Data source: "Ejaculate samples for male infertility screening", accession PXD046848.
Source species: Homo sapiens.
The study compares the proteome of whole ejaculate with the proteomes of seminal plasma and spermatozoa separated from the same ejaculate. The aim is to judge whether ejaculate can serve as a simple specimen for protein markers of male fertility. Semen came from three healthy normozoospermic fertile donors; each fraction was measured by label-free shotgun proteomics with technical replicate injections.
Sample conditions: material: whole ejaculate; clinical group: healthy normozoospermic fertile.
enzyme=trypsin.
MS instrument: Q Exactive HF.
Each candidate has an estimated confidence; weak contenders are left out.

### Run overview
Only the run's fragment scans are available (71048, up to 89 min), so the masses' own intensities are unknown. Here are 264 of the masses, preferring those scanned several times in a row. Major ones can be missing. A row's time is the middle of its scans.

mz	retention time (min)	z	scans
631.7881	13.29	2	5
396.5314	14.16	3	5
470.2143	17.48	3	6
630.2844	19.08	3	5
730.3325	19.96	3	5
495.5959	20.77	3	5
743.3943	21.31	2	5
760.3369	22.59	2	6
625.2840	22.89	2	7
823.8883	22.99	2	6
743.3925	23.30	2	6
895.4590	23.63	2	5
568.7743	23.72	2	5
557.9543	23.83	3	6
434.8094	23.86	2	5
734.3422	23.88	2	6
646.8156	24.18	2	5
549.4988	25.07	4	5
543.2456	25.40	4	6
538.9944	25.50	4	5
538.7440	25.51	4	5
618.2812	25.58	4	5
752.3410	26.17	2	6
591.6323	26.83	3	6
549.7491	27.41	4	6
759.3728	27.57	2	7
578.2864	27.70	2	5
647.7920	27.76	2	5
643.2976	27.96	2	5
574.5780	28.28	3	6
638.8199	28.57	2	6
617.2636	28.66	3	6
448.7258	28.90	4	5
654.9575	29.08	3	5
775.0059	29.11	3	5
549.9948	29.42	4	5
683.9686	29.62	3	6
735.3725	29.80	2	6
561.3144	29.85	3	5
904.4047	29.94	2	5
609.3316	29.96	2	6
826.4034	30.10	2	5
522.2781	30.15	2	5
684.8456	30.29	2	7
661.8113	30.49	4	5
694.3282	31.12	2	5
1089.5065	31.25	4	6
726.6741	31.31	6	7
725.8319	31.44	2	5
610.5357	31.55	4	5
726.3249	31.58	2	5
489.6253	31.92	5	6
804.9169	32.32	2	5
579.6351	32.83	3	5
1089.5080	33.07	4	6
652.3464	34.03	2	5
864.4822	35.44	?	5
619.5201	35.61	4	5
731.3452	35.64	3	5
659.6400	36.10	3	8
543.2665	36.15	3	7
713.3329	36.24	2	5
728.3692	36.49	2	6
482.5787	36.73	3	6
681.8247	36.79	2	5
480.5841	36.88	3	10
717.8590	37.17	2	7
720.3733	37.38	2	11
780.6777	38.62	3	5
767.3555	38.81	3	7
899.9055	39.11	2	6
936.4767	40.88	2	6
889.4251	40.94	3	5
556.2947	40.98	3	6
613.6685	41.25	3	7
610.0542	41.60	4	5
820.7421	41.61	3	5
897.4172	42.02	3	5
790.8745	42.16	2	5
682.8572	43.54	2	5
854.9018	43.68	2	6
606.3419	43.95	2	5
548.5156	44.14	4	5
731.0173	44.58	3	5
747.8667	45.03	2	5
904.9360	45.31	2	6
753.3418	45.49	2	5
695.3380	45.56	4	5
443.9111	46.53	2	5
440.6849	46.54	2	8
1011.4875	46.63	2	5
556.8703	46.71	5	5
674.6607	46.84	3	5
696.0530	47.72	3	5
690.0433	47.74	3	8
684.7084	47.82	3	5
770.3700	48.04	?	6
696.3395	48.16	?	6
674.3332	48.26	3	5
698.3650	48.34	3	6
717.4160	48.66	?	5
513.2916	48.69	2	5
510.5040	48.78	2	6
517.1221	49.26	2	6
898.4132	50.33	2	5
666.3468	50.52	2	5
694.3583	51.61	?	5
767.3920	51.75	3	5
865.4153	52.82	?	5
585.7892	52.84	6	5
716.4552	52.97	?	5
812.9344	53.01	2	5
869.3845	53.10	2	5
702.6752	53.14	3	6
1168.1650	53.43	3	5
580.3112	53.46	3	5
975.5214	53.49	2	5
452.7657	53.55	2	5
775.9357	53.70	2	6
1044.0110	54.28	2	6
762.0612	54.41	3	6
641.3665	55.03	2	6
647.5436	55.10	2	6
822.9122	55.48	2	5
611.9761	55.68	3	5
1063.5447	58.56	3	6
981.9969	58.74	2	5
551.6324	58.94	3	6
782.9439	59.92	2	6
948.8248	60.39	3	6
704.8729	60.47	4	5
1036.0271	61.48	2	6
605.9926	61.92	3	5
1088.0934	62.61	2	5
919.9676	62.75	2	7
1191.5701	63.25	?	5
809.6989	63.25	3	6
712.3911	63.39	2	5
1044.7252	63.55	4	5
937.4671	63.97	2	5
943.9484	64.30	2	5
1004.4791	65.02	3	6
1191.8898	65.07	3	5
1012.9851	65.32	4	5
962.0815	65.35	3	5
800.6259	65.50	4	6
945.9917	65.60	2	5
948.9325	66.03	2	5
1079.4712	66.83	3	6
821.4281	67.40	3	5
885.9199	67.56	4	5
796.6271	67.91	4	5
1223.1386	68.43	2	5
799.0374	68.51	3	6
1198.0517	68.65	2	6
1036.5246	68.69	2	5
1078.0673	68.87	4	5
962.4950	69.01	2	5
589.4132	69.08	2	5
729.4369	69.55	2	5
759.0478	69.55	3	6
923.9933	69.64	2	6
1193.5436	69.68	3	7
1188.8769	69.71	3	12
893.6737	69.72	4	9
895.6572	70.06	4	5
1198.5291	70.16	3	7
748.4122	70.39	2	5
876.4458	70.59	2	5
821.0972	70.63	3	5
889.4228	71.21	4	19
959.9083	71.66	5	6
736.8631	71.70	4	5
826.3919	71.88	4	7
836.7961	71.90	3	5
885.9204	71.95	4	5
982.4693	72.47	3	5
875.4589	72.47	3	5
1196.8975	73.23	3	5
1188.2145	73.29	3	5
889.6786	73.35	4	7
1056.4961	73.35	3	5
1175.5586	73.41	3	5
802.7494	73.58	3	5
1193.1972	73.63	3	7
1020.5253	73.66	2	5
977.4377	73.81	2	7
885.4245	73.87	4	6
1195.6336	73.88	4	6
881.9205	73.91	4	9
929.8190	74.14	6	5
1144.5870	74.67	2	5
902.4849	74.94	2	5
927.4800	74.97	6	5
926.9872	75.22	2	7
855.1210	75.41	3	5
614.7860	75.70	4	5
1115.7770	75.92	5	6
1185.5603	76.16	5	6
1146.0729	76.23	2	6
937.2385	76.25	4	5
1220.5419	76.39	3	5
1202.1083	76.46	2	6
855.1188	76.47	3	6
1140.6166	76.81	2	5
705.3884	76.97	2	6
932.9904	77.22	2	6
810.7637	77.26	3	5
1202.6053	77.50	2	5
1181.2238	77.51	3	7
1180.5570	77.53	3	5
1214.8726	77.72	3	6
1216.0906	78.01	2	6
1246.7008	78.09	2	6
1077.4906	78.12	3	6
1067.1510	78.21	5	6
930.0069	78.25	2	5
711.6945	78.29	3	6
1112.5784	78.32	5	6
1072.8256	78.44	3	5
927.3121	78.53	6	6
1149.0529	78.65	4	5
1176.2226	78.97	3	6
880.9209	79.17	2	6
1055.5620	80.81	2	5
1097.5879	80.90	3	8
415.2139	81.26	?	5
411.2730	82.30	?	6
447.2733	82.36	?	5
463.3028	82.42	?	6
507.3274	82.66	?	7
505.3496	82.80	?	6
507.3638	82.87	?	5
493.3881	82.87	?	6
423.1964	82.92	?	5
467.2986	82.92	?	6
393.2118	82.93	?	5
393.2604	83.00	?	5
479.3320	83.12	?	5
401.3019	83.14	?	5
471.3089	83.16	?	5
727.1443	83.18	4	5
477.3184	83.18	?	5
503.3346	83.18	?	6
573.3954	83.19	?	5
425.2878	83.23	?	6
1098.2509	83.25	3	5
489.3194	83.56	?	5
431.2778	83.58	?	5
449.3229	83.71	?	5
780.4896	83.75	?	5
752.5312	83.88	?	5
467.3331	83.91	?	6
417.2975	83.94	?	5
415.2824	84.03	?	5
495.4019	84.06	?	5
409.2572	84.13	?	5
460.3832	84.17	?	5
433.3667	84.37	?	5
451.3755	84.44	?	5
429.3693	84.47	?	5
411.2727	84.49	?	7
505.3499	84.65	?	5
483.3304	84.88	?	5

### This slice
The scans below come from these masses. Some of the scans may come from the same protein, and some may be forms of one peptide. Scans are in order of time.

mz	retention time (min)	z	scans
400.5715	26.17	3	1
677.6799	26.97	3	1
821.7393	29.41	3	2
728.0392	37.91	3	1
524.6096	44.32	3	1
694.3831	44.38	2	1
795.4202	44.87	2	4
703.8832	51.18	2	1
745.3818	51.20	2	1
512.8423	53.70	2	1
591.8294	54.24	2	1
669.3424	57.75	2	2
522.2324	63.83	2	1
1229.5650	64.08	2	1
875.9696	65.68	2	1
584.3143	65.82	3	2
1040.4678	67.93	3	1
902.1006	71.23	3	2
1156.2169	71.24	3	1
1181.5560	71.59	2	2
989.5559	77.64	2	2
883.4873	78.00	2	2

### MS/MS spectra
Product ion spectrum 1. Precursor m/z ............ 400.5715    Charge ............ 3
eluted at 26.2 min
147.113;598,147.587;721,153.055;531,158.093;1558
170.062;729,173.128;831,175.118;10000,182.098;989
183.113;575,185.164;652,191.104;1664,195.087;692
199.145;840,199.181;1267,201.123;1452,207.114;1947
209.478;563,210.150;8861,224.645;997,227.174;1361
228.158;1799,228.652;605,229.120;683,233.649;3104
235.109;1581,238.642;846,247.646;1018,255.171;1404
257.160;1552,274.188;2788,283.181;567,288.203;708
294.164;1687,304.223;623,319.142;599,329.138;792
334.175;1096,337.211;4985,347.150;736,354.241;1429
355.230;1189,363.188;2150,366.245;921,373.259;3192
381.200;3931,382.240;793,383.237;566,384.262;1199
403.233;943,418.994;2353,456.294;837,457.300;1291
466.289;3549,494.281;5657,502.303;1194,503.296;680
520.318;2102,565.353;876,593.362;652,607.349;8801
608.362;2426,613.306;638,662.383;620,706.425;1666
Explained peaks: y1 +R (175.118); y2 +V (274.188); y3 +V (373.259); y4 +F (520.318); y5 +S (607.349); y6 +V (706.425); b2 +RH (294.164); b2(2+) (147.587); b3 +S (381.200); b3(2+) (191.104); b4 +L (494.281); b4(2+) (247.646); b5 +V (593.362); y1-NH3 (158.093); y2-NH3 (257.160); y4-NH3 (503.296); b3-H2O (363.188); b3-H2O(2+) (182.098); b4-H2O(2+) (238.642); b6-H2O (662.383); a4 (466.289); a5 (565.353); int(SL-CO) (173.128); int(SL-H2O) (183.113); int(VV) (199.145); int(SL) (201.123); int(SF-CO) (207.114); int(SF) (235.109); int(VSF) (334.175)
Candidate sequences:
1) RHSLVSFVVR 99%
Protein: Spondin-2 (SPON2, Q9BUD6)

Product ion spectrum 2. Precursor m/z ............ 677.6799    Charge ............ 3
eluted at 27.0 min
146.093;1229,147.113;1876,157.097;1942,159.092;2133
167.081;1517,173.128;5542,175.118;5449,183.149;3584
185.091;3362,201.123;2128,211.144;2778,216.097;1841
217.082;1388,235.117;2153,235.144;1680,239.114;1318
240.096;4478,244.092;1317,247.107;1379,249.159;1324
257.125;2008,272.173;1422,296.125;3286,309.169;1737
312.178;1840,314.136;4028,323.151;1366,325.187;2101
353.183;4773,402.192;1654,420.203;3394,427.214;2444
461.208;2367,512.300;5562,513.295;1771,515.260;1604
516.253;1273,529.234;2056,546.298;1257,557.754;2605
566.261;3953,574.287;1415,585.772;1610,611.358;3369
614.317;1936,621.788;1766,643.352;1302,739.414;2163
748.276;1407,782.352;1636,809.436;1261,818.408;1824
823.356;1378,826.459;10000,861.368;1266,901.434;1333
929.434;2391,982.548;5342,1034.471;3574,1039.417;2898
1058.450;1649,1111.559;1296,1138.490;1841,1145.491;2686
Explained peaks: y1 +R (175.118); y2 +H (312.178); y4 +SL (512.300); y5 +V (611.358); y6 +Q (739.414); y7 +S (826.459); y9 +GV (982.548); b2 +QQ (257.125); y7-NH3 (809.436); b2-H2O (239.114); b2-NH3 (240.096); b3-NH3 (353.183); b4-H2O (515.260); b4-NH3 (516.253)
Candidate sequences:
1) QQLYVSSNEGVSQVSLHR 90%
Protein: Semaphorin-3C (SEMA3C, Q99985)

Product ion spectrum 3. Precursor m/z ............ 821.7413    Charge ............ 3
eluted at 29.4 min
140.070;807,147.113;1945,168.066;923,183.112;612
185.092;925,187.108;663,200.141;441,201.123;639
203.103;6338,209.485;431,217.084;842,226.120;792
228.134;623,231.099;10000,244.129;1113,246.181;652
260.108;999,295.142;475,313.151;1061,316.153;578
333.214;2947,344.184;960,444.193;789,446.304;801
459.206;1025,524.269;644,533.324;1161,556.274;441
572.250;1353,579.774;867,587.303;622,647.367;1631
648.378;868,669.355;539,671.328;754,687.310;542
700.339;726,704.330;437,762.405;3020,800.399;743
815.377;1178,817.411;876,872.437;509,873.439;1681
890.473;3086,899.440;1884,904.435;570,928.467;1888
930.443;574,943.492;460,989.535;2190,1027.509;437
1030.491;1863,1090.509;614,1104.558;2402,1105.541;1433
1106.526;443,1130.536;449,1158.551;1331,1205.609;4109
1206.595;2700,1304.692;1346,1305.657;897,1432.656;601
Explained peaks: none
Candidate sequences: none found

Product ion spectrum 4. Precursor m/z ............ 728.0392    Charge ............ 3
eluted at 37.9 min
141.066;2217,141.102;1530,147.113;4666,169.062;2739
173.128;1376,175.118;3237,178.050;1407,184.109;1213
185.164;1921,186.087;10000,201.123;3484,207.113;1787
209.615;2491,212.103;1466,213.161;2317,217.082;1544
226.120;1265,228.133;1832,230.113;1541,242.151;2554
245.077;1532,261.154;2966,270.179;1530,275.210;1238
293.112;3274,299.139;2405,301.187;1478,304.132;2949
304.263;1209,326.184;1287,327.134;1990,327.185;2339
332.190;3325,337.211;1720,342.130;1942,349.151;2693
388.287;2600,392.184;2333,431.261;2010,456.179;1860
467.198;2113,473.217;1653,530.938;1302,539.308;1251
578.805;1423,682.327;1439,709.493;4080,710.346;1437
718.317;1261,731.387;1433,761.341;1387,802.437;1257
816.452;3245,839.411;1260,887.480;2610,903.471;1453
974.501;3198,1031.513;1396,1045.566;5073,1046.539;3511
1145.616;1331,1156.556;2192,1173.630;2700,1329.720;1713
Explained peaks: y1 +K (147.113); y2 +K (275.210); y3 +I (388.287); y7 (816.452); y8 +A (887.480); y9 +S (974.501); y10 +A (1045.566); y11 +Q (1173.630); y13 +GV (1329.720); b2 +AN (186.087); b3 +Y (349.151); y11-NH3(2+) (578.805); b2-NH3 (169.062); int(ASA-H2O) (212.103); int(ASA) (230.113); int(VLG) (270.179); int(PED) (342.130); int(YEV) (392.184); int(YYE) (456.179)
Candidate sequences:
1) ANYYEVLGVQASASPEDIKK 99%
Protein: DnaJ homolog subfamily B member 8 (DNAJB8, Q8NHS0)

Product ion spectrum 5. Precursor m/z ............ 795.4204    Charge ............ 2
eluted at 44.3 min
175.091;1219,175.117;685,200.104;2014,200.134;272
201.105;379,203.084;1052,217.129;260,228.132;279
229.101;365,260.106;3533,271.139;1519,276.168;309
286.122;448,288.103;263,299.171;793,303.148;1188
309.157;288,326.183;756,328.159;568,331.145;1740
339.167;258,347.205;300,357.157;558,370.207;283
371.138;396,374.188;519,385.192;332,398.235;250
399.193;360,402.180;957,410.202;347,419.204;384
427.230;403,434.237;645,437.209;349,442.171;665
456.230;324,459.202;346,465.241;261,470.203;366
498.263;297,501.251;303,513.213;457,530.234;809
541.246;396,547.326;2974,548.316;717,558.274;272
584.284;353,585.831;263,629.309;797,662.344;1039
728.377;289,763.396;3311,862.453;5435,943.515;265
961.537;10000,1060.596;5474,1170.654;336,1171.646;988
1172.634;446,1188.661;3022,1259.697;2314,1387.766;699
Explained peaks: y1 +R (175.117); y2 +T (276.168); y3 +A (347.205); y4 +S (434.237); y5 +L (547.326); y6 +D (662.344); y7 +T (763.396); y8 +V (862.453); y9 +V (961.537); y10 +V (1060.596); y11 +Q (1188.661); y12 +A (1259.697); y14 +GA (1387.766); b2 +AM (203.084); b3 +G (260.106); b4 +A (331.145); b5 +A (402.180); b6 +Q (530.234); b7 +V (629.309); b8 +V (728.377); y9-H2O (943.515); y11-H2O (1170.654); y11-NH3 (1171.646); y11-H2O(2+) (585.831); b6-NH3 (513.213); a2 (175.091); a4 (303.148); a5 (374.188); int(AQ) (200.104); int(QV) (228.132); int(AAQ) (271.139); int(AQV) (299.171); int(AAQV) (370.207); int(AQ) 13C (201.105)
Candidate sequences:
1) AMGAAQVVVTDLSATR 99%
Protein: Sorbitol dehydrogenase (SORD, Q00796)

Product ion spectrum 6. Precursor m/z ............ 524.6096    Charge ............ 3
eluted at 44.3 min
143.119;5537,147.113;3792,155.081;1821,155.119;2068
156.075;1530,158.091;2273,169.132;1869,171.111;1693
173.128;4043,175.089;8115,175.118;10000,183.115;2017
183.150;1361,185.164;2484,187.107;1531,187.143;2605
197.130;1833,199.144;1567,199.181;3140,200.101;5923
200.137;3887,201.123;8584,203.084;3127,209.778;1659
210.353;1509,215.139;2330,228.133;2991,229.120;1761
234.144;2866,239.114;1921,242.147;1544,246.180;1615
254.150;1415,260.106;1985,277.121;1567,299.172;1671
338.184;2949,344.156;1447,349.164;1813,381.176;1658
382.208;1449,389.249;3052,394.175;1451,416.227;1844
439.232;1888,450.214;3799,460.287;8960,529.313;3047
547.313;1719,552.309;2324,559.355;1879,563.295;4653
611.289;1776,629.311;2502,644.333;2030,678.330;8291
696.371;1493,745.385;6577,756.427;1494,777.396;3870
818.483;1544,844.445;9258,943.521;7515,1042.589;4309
Explained peaks: none
Candidate sequences: no peptide assigned

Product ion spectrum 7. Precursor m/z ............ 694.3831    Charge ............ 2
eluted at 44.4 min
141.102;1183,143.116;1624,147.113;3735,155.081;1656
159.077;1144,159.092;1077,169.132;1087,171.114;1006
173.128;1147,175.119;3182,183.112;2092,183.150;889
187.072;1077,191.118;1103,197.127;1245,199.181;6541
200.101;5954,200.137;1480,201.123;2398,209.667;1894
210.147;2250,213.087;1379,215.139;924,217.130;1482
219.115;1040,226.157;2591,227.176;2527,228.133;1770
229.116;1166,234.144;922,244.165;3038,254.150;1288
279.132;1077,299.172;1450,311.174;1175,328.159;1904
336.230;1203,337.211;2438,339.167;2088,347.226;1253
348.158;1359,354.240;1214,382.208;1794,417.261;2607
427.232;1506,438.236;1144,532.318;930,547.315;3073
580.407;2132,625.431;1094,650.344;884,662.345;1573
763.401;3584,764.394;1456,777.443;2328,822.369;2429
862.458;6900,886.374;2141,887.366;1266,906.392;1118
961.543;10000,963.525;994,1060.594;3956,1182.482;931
Relative to scan 5, this peptide measures about 202.07 Da lighter. Recurring here: scan 5's y1, y5, y6, y7, y8, y9 and y10. Moved by the same mass: that scan's b5 to 200.101 (b3 here), b6 to 328.159 (b4 here), b7 to 427.232 (b5 here).
Explained peaks: y1 +R (175.119); y5 (547.315); y6 +D (662.345); y7 +T (763.401); y7(2+) (382.208); y8 +V (862.458); y9 +V (961.543); y10 +V (1060.594); b3 +GAA (200.101); b4 +Q (328.159); b5 +V (427.232); int(AQV) (299.172)
Candidate sequences:
1) GAAQVVVTDLSATR 99%
Protein: Sorbitol dehydrogenase (SORD, Q00796)

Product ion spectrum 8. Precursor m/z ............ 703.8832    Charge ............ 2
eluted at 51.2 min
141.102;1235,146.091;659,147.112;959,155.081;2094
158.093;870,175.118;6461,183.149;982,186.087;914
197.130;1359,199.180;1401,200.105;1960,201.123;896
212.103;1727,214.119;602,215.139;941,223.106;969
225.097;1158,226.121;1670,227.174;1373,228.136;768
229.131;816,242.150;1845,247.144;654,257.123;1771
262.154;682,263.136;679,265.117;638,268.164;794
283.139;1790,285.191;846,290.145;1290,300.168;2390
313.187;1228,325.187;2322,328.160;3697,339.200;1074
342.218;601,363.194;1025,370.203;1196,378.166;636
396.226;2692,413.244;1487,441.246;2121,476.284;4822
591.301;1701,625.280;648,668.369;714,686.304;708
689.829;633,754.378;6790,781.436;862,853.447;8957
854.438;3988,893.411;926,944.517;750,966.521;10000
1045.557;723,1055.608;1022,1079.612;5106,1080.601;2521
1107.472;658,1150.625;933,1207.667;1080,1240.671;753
Explained peaks: y1 +R (175.118); y2 +S (262.154); y3 +T (363.194); y4 +I (476.284); y5 +D (591.301); y6 +Y (754.378); y7 +V (853.447); y8 +L (966.521); y9 +L (1079.612); y10 +A (1150.625); y11 +G (1207.667); b3 +GAA (200.105); b4 +G (257.123); b5 +A (328.160); b6 +L (441.246); y1-NH3 (158.093); a4 (229.131); a5 (300.168); int(IT-H2O) (197.130); int(LL-CO) (199.180); int(IT) (215.139); int(LL) (227.174); int(GAL) (242.150); int(AGAL) (313.187); int(VYD) (378.166)
Candidate sequences:
1) GAAGALLVYDITSR 99%
Protein: Ras-related protein Rab-4A (RAB4A, P20338) (or a close relative)

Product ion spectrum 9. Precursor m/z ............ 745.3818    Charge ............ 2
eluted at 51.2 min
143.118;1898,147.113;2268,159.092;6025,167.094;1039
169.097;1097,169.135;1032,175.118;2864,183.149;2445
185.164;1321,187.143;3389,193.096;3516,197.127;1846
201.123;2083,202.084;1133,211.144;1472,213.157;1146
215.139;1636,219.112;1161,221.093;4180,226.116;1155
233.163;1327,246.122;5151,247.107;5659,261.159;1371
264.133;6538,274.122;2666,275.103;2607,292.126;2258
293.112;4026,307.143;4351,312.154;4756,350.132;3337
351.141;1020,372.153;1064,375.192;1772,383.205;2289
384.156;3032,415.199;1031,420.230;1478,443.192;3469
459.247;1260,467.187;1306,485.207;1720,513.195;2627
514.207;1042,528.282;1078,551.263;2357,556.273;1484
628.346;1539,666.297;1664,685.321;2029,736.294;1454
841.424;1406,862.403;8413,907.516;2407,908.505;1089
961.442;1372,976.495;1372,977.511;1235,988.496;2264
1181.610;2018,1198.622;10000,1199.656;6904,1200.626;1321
Explained peaks: y6 (685.321); y7 +R (841.424); y8 +F (988.496); b2 +QY (292.126); b10 (1198.622); b2-NH3 (275.103); b3-NH3 (372.153); b10-NH3 (1181.610); a2 (264.133); imm. W (159.092)
Candidate sequences:
1) QYPLFRPPAQWS 60%
2) other 40%
Protein: Spondin-2 (SPON2, Q9BUD6), if the peptide is right

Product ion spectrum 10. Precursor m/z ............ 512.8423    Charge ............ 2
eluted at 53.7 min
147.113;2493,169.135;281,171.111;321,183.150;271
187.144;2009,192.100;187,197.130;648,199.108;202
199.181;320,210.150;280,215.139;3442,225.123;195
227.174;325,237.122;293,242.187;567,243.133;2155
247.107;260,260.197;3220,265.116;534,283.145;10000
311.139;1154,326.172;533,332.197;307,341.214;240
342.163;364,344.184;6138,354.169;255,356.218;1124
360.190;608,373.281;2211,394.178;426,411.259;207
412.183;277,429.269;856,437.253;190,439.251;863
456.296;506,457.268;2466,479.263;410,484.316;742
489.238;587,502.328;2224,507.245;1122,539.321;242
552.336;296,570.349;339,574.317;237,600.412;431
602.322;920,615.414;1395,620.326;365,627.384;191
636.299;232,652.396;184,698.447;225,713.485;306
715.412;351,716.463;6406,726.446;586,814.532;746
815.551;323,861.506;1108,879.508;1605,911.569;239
Explained peaks: y1 +K (147.113); y2 +I (260.197); y3 +I (373.281); y5 +VQ (600.412); y6 +L (713.485); y7 +T (814.532); y8(2+) +P (456.296); b6 (652.396); y2-H2O (242.187); y4-NH3 (484.316); a2 (183.150)
Candidate sequences:
1) IPTLVQIIK 99%
Protein: Probable threonine protease PRSS50 (PRSS50, Q9UI38)

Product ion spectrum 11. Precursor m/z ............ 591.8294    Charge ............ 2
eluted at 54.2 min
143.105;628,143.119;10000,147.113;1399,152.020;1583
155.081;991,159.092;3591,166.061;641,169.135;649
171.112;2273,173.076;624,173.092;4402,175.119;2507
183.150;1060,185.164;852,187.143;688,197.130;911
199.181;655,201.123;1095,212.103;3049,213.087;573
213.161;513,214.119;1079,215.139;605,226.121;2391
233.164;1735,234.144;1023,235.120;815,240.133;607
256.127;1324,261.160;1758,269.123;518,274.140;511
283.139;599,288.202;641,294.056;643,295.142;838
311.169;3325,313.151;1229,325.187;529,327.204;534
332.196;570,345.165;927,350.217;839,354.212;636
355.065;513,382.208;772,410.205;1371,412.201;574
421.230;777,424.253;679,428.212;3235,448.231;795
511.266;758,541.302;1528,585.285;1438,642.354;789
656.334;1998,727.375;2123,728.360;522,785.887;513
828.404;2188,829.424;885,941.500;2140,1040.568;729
Explained peaks: y2 +GP (173.092); y3 +T (274.140); y5 +PG (428.212); y6 +L (541.302); b2 +LF (261.160); b3 +A (332.196); b6 +PNV (642.354); y2-H2O (155.081); y3-H2O (256.127); y4-H2O (313.151); y5-H2O (410.205); a2 (233.164); int(APN) (283.139); int(PNV) (311.169); int(NVL) (327.204); int(APNV) (382.208); int(PNVL) (424.253)
Candidate sequences:
1) LFAPNVLPGTGP 99%
Protein: CMT1A duplicated region transcript 15 protein (CDRT15, Q96T59)

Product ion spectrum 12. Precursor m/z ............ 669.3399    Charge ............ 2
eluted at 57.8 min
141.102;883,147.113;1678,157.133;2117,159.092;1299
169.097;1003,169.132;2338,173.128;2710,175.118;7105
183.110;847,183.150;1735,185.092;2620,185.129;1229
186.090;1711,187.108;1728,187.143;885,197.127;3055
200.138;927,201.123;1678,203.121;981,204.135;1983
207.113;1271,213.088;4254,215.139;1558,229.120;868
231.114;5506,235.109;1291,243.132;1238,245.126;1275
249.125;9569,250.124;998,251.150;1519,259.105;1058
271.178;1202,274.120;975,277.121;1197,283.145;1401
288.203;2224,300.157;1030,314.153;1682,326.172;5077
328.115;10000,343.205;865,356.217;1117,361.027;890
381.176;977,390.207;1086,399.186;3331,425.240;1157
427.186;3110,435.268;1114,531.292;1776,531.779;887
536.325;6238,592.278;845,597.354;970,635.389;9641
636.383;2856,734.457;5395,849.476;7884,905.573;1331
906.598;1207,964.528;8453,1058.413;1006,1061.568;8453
Explained peaks: y1 +R (175.118); y2 +I (288.203); y3 +F (435.268); y4 +T (536.325); y5 +V (635.389); y6 +V (734.457); y7 +D (849.476); y7(2+) (425.240); y8 +D (964.528); y9 +P (1061.568); y9(2+) (531.292); b2 +EF (277.121); y2-NH3 (271.178); b2-H2O (259.105); a2 (249.125); int(VT-CO) (173.128); int(PD-CO) (185.092); int(VT) (201.123); int(PD) (213.088); int(PDD) (328.115); int(PDDV) (427.186)
Candidate sequences:
1) EFPDDVVTFIR 99%
Protein: Semaphorin-3C (SEMA3C, Q99985)

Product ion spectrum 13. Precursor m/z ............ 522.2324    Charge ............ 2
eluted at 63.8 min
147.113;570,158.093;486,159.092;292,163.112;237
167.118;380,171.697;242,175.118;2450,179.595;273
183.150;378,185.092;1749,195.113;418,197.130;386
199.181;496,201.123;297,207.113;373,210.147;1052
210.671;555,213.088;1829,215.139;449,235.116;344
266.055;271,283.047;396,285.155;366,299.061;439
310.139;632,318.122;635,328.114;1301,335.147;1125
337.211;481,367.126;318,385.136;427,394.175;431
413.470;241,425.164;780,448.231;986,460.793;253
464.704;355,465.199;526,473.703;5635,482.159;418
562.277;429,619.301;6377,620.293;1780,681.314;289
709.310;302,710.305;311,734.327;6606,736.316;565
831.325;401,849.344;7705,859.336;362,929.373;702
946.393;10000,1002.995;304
Explained peaks: y1 +R (175.118); y2 +C(+57.02) (335.147); y3 +L (448.231); y4 +N (562.277); y5 +G (619.301); y6 +D (734.327); y7 +D (849.344); y8 +P (946.393); y8(2+) (473.703); b2 +PP (195.113); b3 +D (310.139); b4 +D (425.164); b7 +GNL (709.310); y1-NH3 (158.093); y2-NH3 (318.122); y7-H2O (831.325); y8-NH3 (929.373); y8-H2O(2+) (464.704); y8-NH3(2+) (465.199); a2 (167.118); a7 (681.314); int(PD-CO) (185.092); int(PD) (213.088); int(GNL) (285.155); int(PDD) (328.114); int(PDDG) (385.136)
Candidate sequences:
1) PPDDGNLC(+57.02)R 99%
Protein: Sorbitol dehydrogenase (SORD, Q00796)

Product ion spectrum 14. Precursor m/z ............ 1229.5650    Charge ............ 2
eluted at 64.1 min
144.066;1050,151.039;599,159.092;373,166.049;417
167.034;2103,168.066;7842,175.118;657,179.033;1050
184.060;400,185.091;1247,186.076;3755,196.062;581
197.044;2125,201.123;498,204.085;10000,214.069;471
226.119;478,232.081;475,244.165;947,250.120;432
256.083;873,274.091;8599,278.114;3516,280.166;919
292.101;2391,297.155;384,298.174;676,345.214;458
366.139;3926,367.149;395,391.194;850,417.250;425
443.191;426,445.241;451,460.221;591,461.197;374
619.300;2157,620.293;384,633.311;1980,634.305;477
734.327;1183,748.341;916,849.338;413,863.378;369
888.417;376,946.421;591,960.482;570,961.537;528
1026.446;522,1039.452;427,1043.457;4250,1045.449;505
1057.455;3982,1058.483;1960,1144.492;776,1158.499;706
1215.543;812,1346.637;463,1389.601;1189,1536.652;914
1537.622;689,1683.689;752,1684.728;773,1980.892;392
Relative to scan 13, the neutral mass is about 1414.67 Da heavier. Shared peaks include that scan's y1, y5, y6 and y7.
Explained peaks: y1 +R (175.118); y5 (619.300); y6 +D (734.327); y7 +D (849.338); y8 +P (946.421); y9 +P (1043.457); y10 +T (1144.492); y11 +A (1215.543); y12 +C(+71.04) (1389.601); y13 +F (1536.652); y17 (1980.892); b2 +YN (278.114); b3 +L (391.194); y9-NH3 (1026.446); b4-H2O (460.221); b4-NH3 (461.197); a2 (250.120); int(LSP-H2O) (280.166); int(LSP) (298.174); int(PSIF) (445.241)
Candidate sequences:
1) YNLSPSIFFC(+71.04)ATPPDDGNLC(+57.02)R 90%
Protein: Sorbitol dehydrogenase (SORD, Q00796)

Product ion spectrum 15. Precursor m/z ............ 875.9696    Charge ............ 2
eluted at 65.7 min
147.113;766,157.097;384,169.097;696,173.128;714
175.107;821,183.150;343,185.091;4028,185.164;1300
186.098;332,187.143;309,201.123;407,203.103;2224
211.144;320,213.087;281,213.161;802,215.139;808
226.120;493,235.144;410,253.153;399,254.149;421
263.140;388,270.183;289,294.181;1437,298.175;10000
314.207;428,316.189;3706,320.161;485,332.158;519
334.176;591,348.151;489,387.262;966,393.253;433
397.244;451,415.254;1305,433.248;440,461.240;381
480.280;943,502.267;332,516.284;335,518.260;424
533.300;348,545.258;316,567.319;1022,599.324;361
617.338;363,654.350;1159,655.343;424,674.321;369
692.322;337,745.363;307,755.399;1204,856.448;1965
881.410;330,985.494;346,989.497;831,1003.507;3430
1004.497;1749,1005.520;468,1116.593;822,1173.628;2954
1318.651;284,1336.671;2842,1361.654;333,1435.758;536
Explained peaks: y1 +K (147.113); y2 +F (294.181); y3 +V (393.253); y4 +S (480.280); y5 +S (567.319); y6 +S (654.350); y7 +T (755.399); y8 +T (856.448); y9 +F (1003.507); y9(2+) (502.267); y10 +I (1116.593); y11 +G (1173.628); y12 +Y (1336.671); y13 +V (1435.758); b2 +TT (203.103); b3 +L (316.189); b4 +V (415.254); y9-H2O (985.494); y12-H2O (1318.651); b2-H2O (185.091); b3-H2O (298.175); b4-H2O (397.244); b6-H2O (617.338); a2 (175.107); a4 (387.262); int(LV-CO) (185.164); int(TL-CO) (187.143); int(LV) (213.161); int(TL) (215.139); int(VY-CO) (235.144); int(VY) (263.140); int(TLV) (314.207); int(VYG) (320.161); int(YGI) (334.176); int(LVYG) (433.248)
Candidate sequences:
1) TTLVYGIFTTSSSVFK 99%
Protein: Semaphorin-3C (SEMA3C, Q99985)

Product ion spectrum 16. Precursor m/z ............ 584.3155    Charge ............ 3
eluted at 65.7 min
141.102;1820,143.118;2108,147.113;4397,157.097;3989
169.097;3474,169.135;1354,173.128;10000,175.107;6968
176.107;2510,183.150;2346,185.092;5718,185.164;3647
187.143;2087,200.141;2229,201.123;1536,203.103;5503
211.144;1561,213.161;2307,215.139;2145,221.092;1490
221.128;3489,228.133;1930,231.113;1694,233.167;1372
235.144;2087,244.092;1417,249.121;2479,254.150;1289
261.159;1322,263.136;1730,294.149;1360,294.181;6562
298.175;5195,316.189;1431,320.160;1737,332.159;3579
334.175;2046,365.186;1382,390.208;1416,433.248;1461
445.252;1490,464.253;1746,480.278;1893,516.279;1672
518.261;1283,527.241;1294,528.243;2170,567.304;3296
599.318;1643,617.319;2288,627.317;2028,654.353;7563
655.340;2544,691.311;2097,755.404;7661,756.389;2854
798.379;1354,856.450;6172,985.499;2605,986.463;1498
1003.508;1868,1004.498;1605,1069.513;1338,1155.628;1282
The same neutral mass as scan 15, in a different charge state and at about the same time. The peaks in common include that scan's b3, y1, y2, y4, y6, y7, y8 and y9.
Explained peaks: y1 +K (147.113); y2 +F (294.181); y4 +SV (480.278); y5 +S (567.304); y6 +S (654.353); y7 +T (755.404); y8 +T (856.450); y9 +F (1003.508); b2 +TT (203.103); b3 +L (316.189); y9-H2O (985.499); b2-H2O (185.092); b3-H2O (298.175); b6-H2O (617.319); a2 (175.107); int(VYG) (320.160); int(YGI) (334.175); int(LVYG) (433.248)
Candidate sequences:
1) TTLVYGIFTTSSSVFK 99%
Protein: Semaphorin-3C (SEMA3C, Q99985)

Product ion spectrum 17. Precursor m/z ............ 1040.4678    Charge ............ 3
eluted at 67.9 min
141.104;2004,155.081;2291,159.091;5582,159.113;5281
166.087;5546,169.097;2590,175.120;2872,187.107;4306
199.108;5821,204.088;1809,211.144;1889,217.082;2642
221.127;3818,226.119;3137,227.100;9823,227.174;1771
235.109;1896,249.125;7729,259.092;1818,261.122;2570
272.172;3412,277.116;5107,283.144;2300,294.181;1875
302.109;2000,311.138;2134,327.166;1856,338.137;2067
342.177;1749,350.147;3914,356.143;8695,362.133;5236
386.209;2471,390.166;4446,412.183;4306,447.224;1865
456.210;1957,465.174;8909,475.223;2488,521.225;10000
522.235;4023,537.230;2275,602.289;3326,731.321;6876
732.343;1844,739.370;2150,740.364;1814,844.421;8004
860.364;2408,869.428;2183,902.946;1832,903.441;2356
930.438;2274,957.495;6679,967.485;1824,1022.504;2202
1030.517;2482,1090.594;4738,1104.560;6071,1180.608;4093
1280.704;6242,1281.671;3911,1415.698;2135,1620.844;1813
Explained peaks: y1 +R (175.120); y2 +P (272.172); y3 +N (386.209); y5 +TD (602.289); y6 +E (731.321); y7 +L (844.421); y8 +L (957.495); y9 +F (1104.560); y15(2+) (902.946); b2 +SV (187.107); b2-H2O (169.097); a2 (159.113); y15(2+) 13C (903.441)
Candidate sequences:
1) SVTDEDGPETHFDELEDVFLLETDNPR 90%
Protein: Semaphorin-3C (SEMA3C, Q99985)

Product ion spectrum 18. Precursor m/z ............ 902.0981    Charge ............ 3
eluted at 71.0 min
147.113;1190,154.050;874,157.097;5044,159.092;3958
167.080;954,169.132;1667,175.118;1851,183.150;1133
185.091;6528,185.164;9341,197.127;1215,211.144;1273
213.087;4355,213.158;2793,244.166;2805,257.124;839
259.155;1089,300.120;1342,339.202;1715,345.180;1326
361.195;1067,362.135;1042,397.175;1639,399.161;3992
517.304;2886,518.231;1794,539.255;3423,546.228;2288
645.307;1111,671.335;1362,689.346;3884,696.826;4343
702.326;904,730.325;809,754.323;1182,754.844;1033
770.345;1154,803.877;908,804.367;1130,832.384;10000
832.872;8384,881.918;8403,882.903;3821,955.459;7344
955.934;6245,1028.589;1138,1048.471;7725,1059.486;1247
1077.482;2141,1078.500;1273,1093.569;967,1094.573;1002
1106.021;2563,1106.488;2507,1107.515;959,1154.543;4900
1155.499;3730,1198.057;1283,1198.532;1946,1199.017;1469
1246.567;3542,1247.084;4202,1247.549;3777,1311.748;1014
Explained peaks: y1 +R (175.118); y2 +W (361.195); y3 +R (517.304); y3(2+) (259.155); y5 +GD (689.346); y5(2+) (345.180); y6 +D (804.367); y8 +LC(+57.02) (1077.482); y8(2+) (539.255); y11(2+) +SLD (696.826); y12(2+) +D (754.323); y13(2+) +V (803.877); y14(2+) +G (832.384); y15(2+) +V (881.918); y16(2+) +F (955.459); y17(2+) +W (1048.471); y18(2+) +D (1106.021); y19(2+) +P (1154.543); y20(2+) +S (1198.057); y21(2+) +P (1246.567); b2 +IV (213.158); y5-H2O (671.335); y8-H2O (1059.486); a2 (185.164); int(VG) (157.097); int(PS) (185.091); int(PD) (213.087); int(SPD) (300.120); int(PSPD) (397.175); int(PDWFV) (645.307); int(PDWFVG) (702.326); int(PSPDWF) (730.325); imm. W (159.092)
Candidate sequences:
1) IVPSPDWFVGVDSLDLC(+57.02)DGDRWR 99%
Protein: Spondin-2 (SPON2, Q9BUD6)

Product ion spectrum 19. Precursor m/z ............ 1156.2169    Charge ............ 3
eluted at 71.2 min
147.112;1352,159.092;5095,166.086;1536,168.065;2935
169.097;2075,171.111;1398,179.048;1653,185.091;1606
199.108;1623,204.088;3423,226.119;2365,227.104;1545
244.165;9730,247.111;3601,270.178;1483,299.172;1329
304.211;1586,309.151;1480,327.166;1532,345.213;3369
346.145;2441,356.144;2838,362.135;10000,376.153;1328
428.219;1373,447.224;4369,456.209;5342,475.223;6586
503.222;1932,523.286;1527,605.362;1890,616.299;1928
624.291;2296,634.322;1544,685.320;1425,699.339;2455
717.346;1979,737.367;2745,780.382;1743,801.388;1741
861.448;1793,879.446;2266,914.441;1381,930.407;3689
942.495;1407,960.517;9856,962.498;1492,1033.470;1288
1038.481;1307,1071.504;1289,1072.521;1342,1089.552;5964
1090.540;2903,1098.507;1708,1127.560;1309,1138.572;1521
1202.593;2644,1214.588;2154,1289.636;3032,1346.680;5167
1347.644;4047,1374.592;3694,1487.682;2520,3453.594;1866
Explained peaks: none
Candidate sequences: none found

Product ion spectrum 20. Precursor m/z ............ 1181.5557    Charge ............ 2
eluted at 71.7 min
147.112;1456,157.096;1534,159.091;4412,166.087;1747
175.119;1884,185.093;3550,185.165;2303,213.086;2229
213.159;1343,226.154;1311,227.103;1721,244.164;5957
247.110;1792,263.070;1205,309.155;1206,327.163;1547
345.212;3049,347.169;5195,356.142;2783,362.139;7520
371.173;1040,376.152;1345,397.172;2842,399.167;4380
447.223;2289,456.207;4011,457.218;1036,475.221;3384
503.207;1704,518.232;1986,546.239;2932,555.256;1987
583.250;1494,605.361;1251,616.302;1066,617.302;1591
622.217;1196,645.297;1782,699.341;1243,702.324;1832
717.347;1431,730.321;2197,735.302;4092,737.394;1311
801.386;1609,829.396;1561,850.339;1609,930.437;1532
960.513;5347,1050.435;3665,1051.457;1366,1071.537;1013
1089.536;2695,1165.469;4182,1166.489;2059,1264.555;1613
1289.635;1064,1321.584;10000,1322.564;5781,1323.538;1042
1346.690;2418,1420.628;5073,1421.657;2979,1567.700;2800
Against scan 18, the neutral mass is about 342.18 Da lighter. The peaks in common include scan 18's b2 and y1. Shifted by that mass: scan 18's y5 to 347.169 (y3 here), y8 to 735.302 (y6 here).
Explained peaks: y1 +R (175.119); y3 +GD (347.169); y5 +C(+57.02)D (622.217); y6 +L (735.302); y7 +D (850.339); y9 +SL (1050.435); y10 +D (1165.469); y10(2+) (583.250); y11 +V (1264.555); y12 +G (1321.584); y13 +V (1420.628); y14 +F (1567.700); b2 +IV (213.159); a2 (185.165); int(PSPD) (397.172); int(PDW) (399.167); int(PDWFVG) (702.324); int(PSPDWF) (730.321); imm. W (159.091)
Candidate sequences:
1) IVPSPDWFVGVDSLDLC(+57.02)DGDR 99%
Protein: Spondin-2 (SPON2, Q9BUD6)

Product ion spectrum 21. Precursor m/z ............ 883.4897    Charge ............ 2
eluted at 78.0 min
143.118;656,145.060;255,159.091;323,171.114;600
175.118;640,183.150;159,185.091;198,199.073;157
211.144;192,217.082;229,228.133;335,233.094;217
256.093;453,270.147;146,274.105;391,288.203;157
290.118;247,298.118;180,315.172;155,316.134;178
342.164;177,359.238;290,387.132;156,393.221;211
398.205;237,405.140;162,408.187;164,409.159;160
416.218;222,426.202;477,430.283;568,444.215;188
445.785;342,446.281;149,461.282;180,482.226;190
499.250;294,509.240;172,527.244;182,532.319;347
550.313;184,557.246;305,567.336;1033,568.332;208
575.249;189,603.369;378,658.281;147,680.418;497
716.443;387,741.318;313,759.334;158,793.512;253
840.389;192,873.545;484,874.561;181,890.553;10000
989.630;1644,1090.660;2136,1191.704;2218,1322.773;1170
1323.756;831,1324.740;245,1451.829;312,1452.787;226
Explained peaks: y1 +R (175.118); y2 +I (288.203); y3 +A (359.238); y4 +A (430.283); y5 +H (567.336); y6 +L (680.418); y7 +L (793.512); y8 +P (890.553); y8(2+) (445.785); y9 +V (989.630); y10 +T (1090.660); y11 +T (1191.704); y12 +M (1322.773); y13 +E (1451.829); b2 +GL (171.114); b3 +G (228.133); b4 +S (315.172); b5 +E (444.215); b6 +M (575.249); y5-NH3 (550.313); y8-NH3 (873.545); b5-H2O (426.202); b6-H2O (557.246); b7-H2O (658.281); b8-H2O (759.334); a2 (143.118); int(GS) (145.060); int(PL-CO) (183.150); int(SE-H2O) (199.073); int(PL) (211.144); int(SE) (217.082); int(MT) (233.094); int(GSE-H2O) (256.093); int(GSE) (274.105)
Candidate sequences:
1) GLGSEMTTVPLLHAAIR 99%
Protein: Sorbitol dehydrogenase (SORD, Q00796)

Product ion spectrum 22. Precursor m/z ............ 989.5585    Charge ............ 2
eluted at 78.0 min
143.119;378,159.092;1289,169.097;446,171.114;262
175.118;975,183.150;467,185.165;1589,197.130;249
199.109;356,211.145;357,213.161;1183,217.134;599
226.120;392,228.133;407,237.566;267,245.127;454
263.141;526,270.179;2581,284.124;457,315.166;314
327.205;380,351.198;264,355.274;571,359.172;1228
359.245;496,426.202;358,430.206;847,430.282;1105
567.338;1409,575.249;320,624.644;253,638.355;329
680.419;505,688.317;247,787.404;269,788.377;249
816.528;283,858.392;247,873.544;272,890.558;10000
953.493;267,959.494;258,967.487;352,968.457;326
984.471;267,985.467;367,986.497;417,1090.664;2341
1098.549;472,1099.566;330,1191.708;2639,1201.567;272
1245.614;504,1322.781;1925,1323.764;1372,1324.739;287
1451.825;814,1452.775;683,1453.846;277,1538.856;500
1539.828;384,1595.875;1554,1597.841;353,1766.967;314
Against scan 21, the neutral mass is about 212.14 Da heavier. Recurring here: that scan's y4, y5, y6, y8, y10, y11, y12 and y13. Moved by the same mass: scan 21's b6 to 787.404 (b8 here).
Explained peaks: y1 +R (175.118); y3 +AI (359.245); y4 +A (430.282); y5 +H (567.338); y6 +L (680.419); y8 +PL (890.558); y10 +TV (1090.664); y11 +T (1191.708); y12 +M (1322.781); y13 +E (1451.825); y14 +S (1538.856); y15 +G (1595.875); b2 +LV (213.161); b3 +G (270.179); b8 (787.404); y8-NH3 (873.544); b7-H2O (638.355); a2 (185.165); int(GL-CO) (143.119); int(GL) (171.114); int(PL-CO) (183.150); int(VP) (197.130); int(PL) (211.145); int(GLG) (228.133); int(GLGS) (315.166); int(VGLG) (327.205)
Candidate sequences:
1) LVGLGSEMTTVPLLHAAIR 99%
Protein: Sorbitol dehydrogenase (SORD, Q00796)

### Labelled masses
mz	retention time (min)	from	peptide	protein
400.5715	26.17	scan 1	RHSLVSFVVR	SPON2
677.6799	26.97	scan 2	QQLYVSSNEGVSQVSLHR	SEMA3C
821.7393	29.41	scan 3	unlabelled	-
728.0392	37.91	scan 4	ANYYEVLGVQASASPEDIKK	DNAJB8
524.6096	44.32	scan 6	unlabelled	-
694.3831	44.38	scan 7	GAAQVVVTDLSATR	SORD
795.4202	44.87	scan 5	AMGAAQVVVTDLSATR	SORD
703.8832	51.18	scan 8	GAAGALLVYDITSR	RAB4A (or a close relative)
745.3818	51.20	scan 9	QYPLFRPPAQWS (uncertain)	SPON2, if the peptide is right
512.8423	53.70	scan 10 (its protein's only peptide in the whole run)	IPTLVQIIK	PRSS50 (rests on one peptide)
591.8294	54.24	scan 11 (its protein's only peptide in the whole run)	LFAPNVLPGTGP	CDRT15 (rests on one peptide)
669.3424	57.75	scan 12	EFPDDVVTFIR	SEMA3C
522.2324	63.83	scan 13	PPDDGNLC(+57.02)R	SORD
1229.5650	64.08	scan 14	YNLSPSIFFC(+71.04)ATPPDDGNLC(+57.02)R	SORD
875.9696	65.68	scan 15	TTLVYGIFTTSSSVFK	SEMA3C
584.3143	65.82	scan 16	TTLVYGIFTTSSSVFK	SEMA3C
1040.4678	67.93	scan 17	SVTDEDGPETHFDELEDVFLLETDNPR	SEMA3C
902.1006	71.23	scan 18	IVPSPDWFVGVDSLDLC(+57.02)DGDRWR	SPON2
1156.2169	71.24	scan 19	unlabelled	-
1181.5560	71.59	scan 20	IVPSPDWFVGVDSLDLC(+57.02)DGDR	SPON2
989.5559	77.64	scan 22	LVGLGSEMTTVPLLHAAIR	SORD
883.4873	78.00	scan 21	GLGSEMTTVPLLHAAIR	SORD

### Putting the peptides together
- Scans 1, 18 and 20: 3 peptides of Spondin-2 (SPON2, Q9BUD6). These scans cover residues 145-177 of its 331 residues. Scan 9 may belong here too.
- Scans 2, 12, 15, 16 and 17: 4 peptides of Semaphorin-3C (SEMA3C, Q99985). These scans cover residues 291-333, 392-402 and 496-513 of its 751 residues.
- Scans 5, 7, 13, 14, 21 and 22: 6 peptides of Sorbitol dehydrogenase (SORD, Q00796). These scans cover residues 111-131, 194-209 and 272-290 of its 357 residues.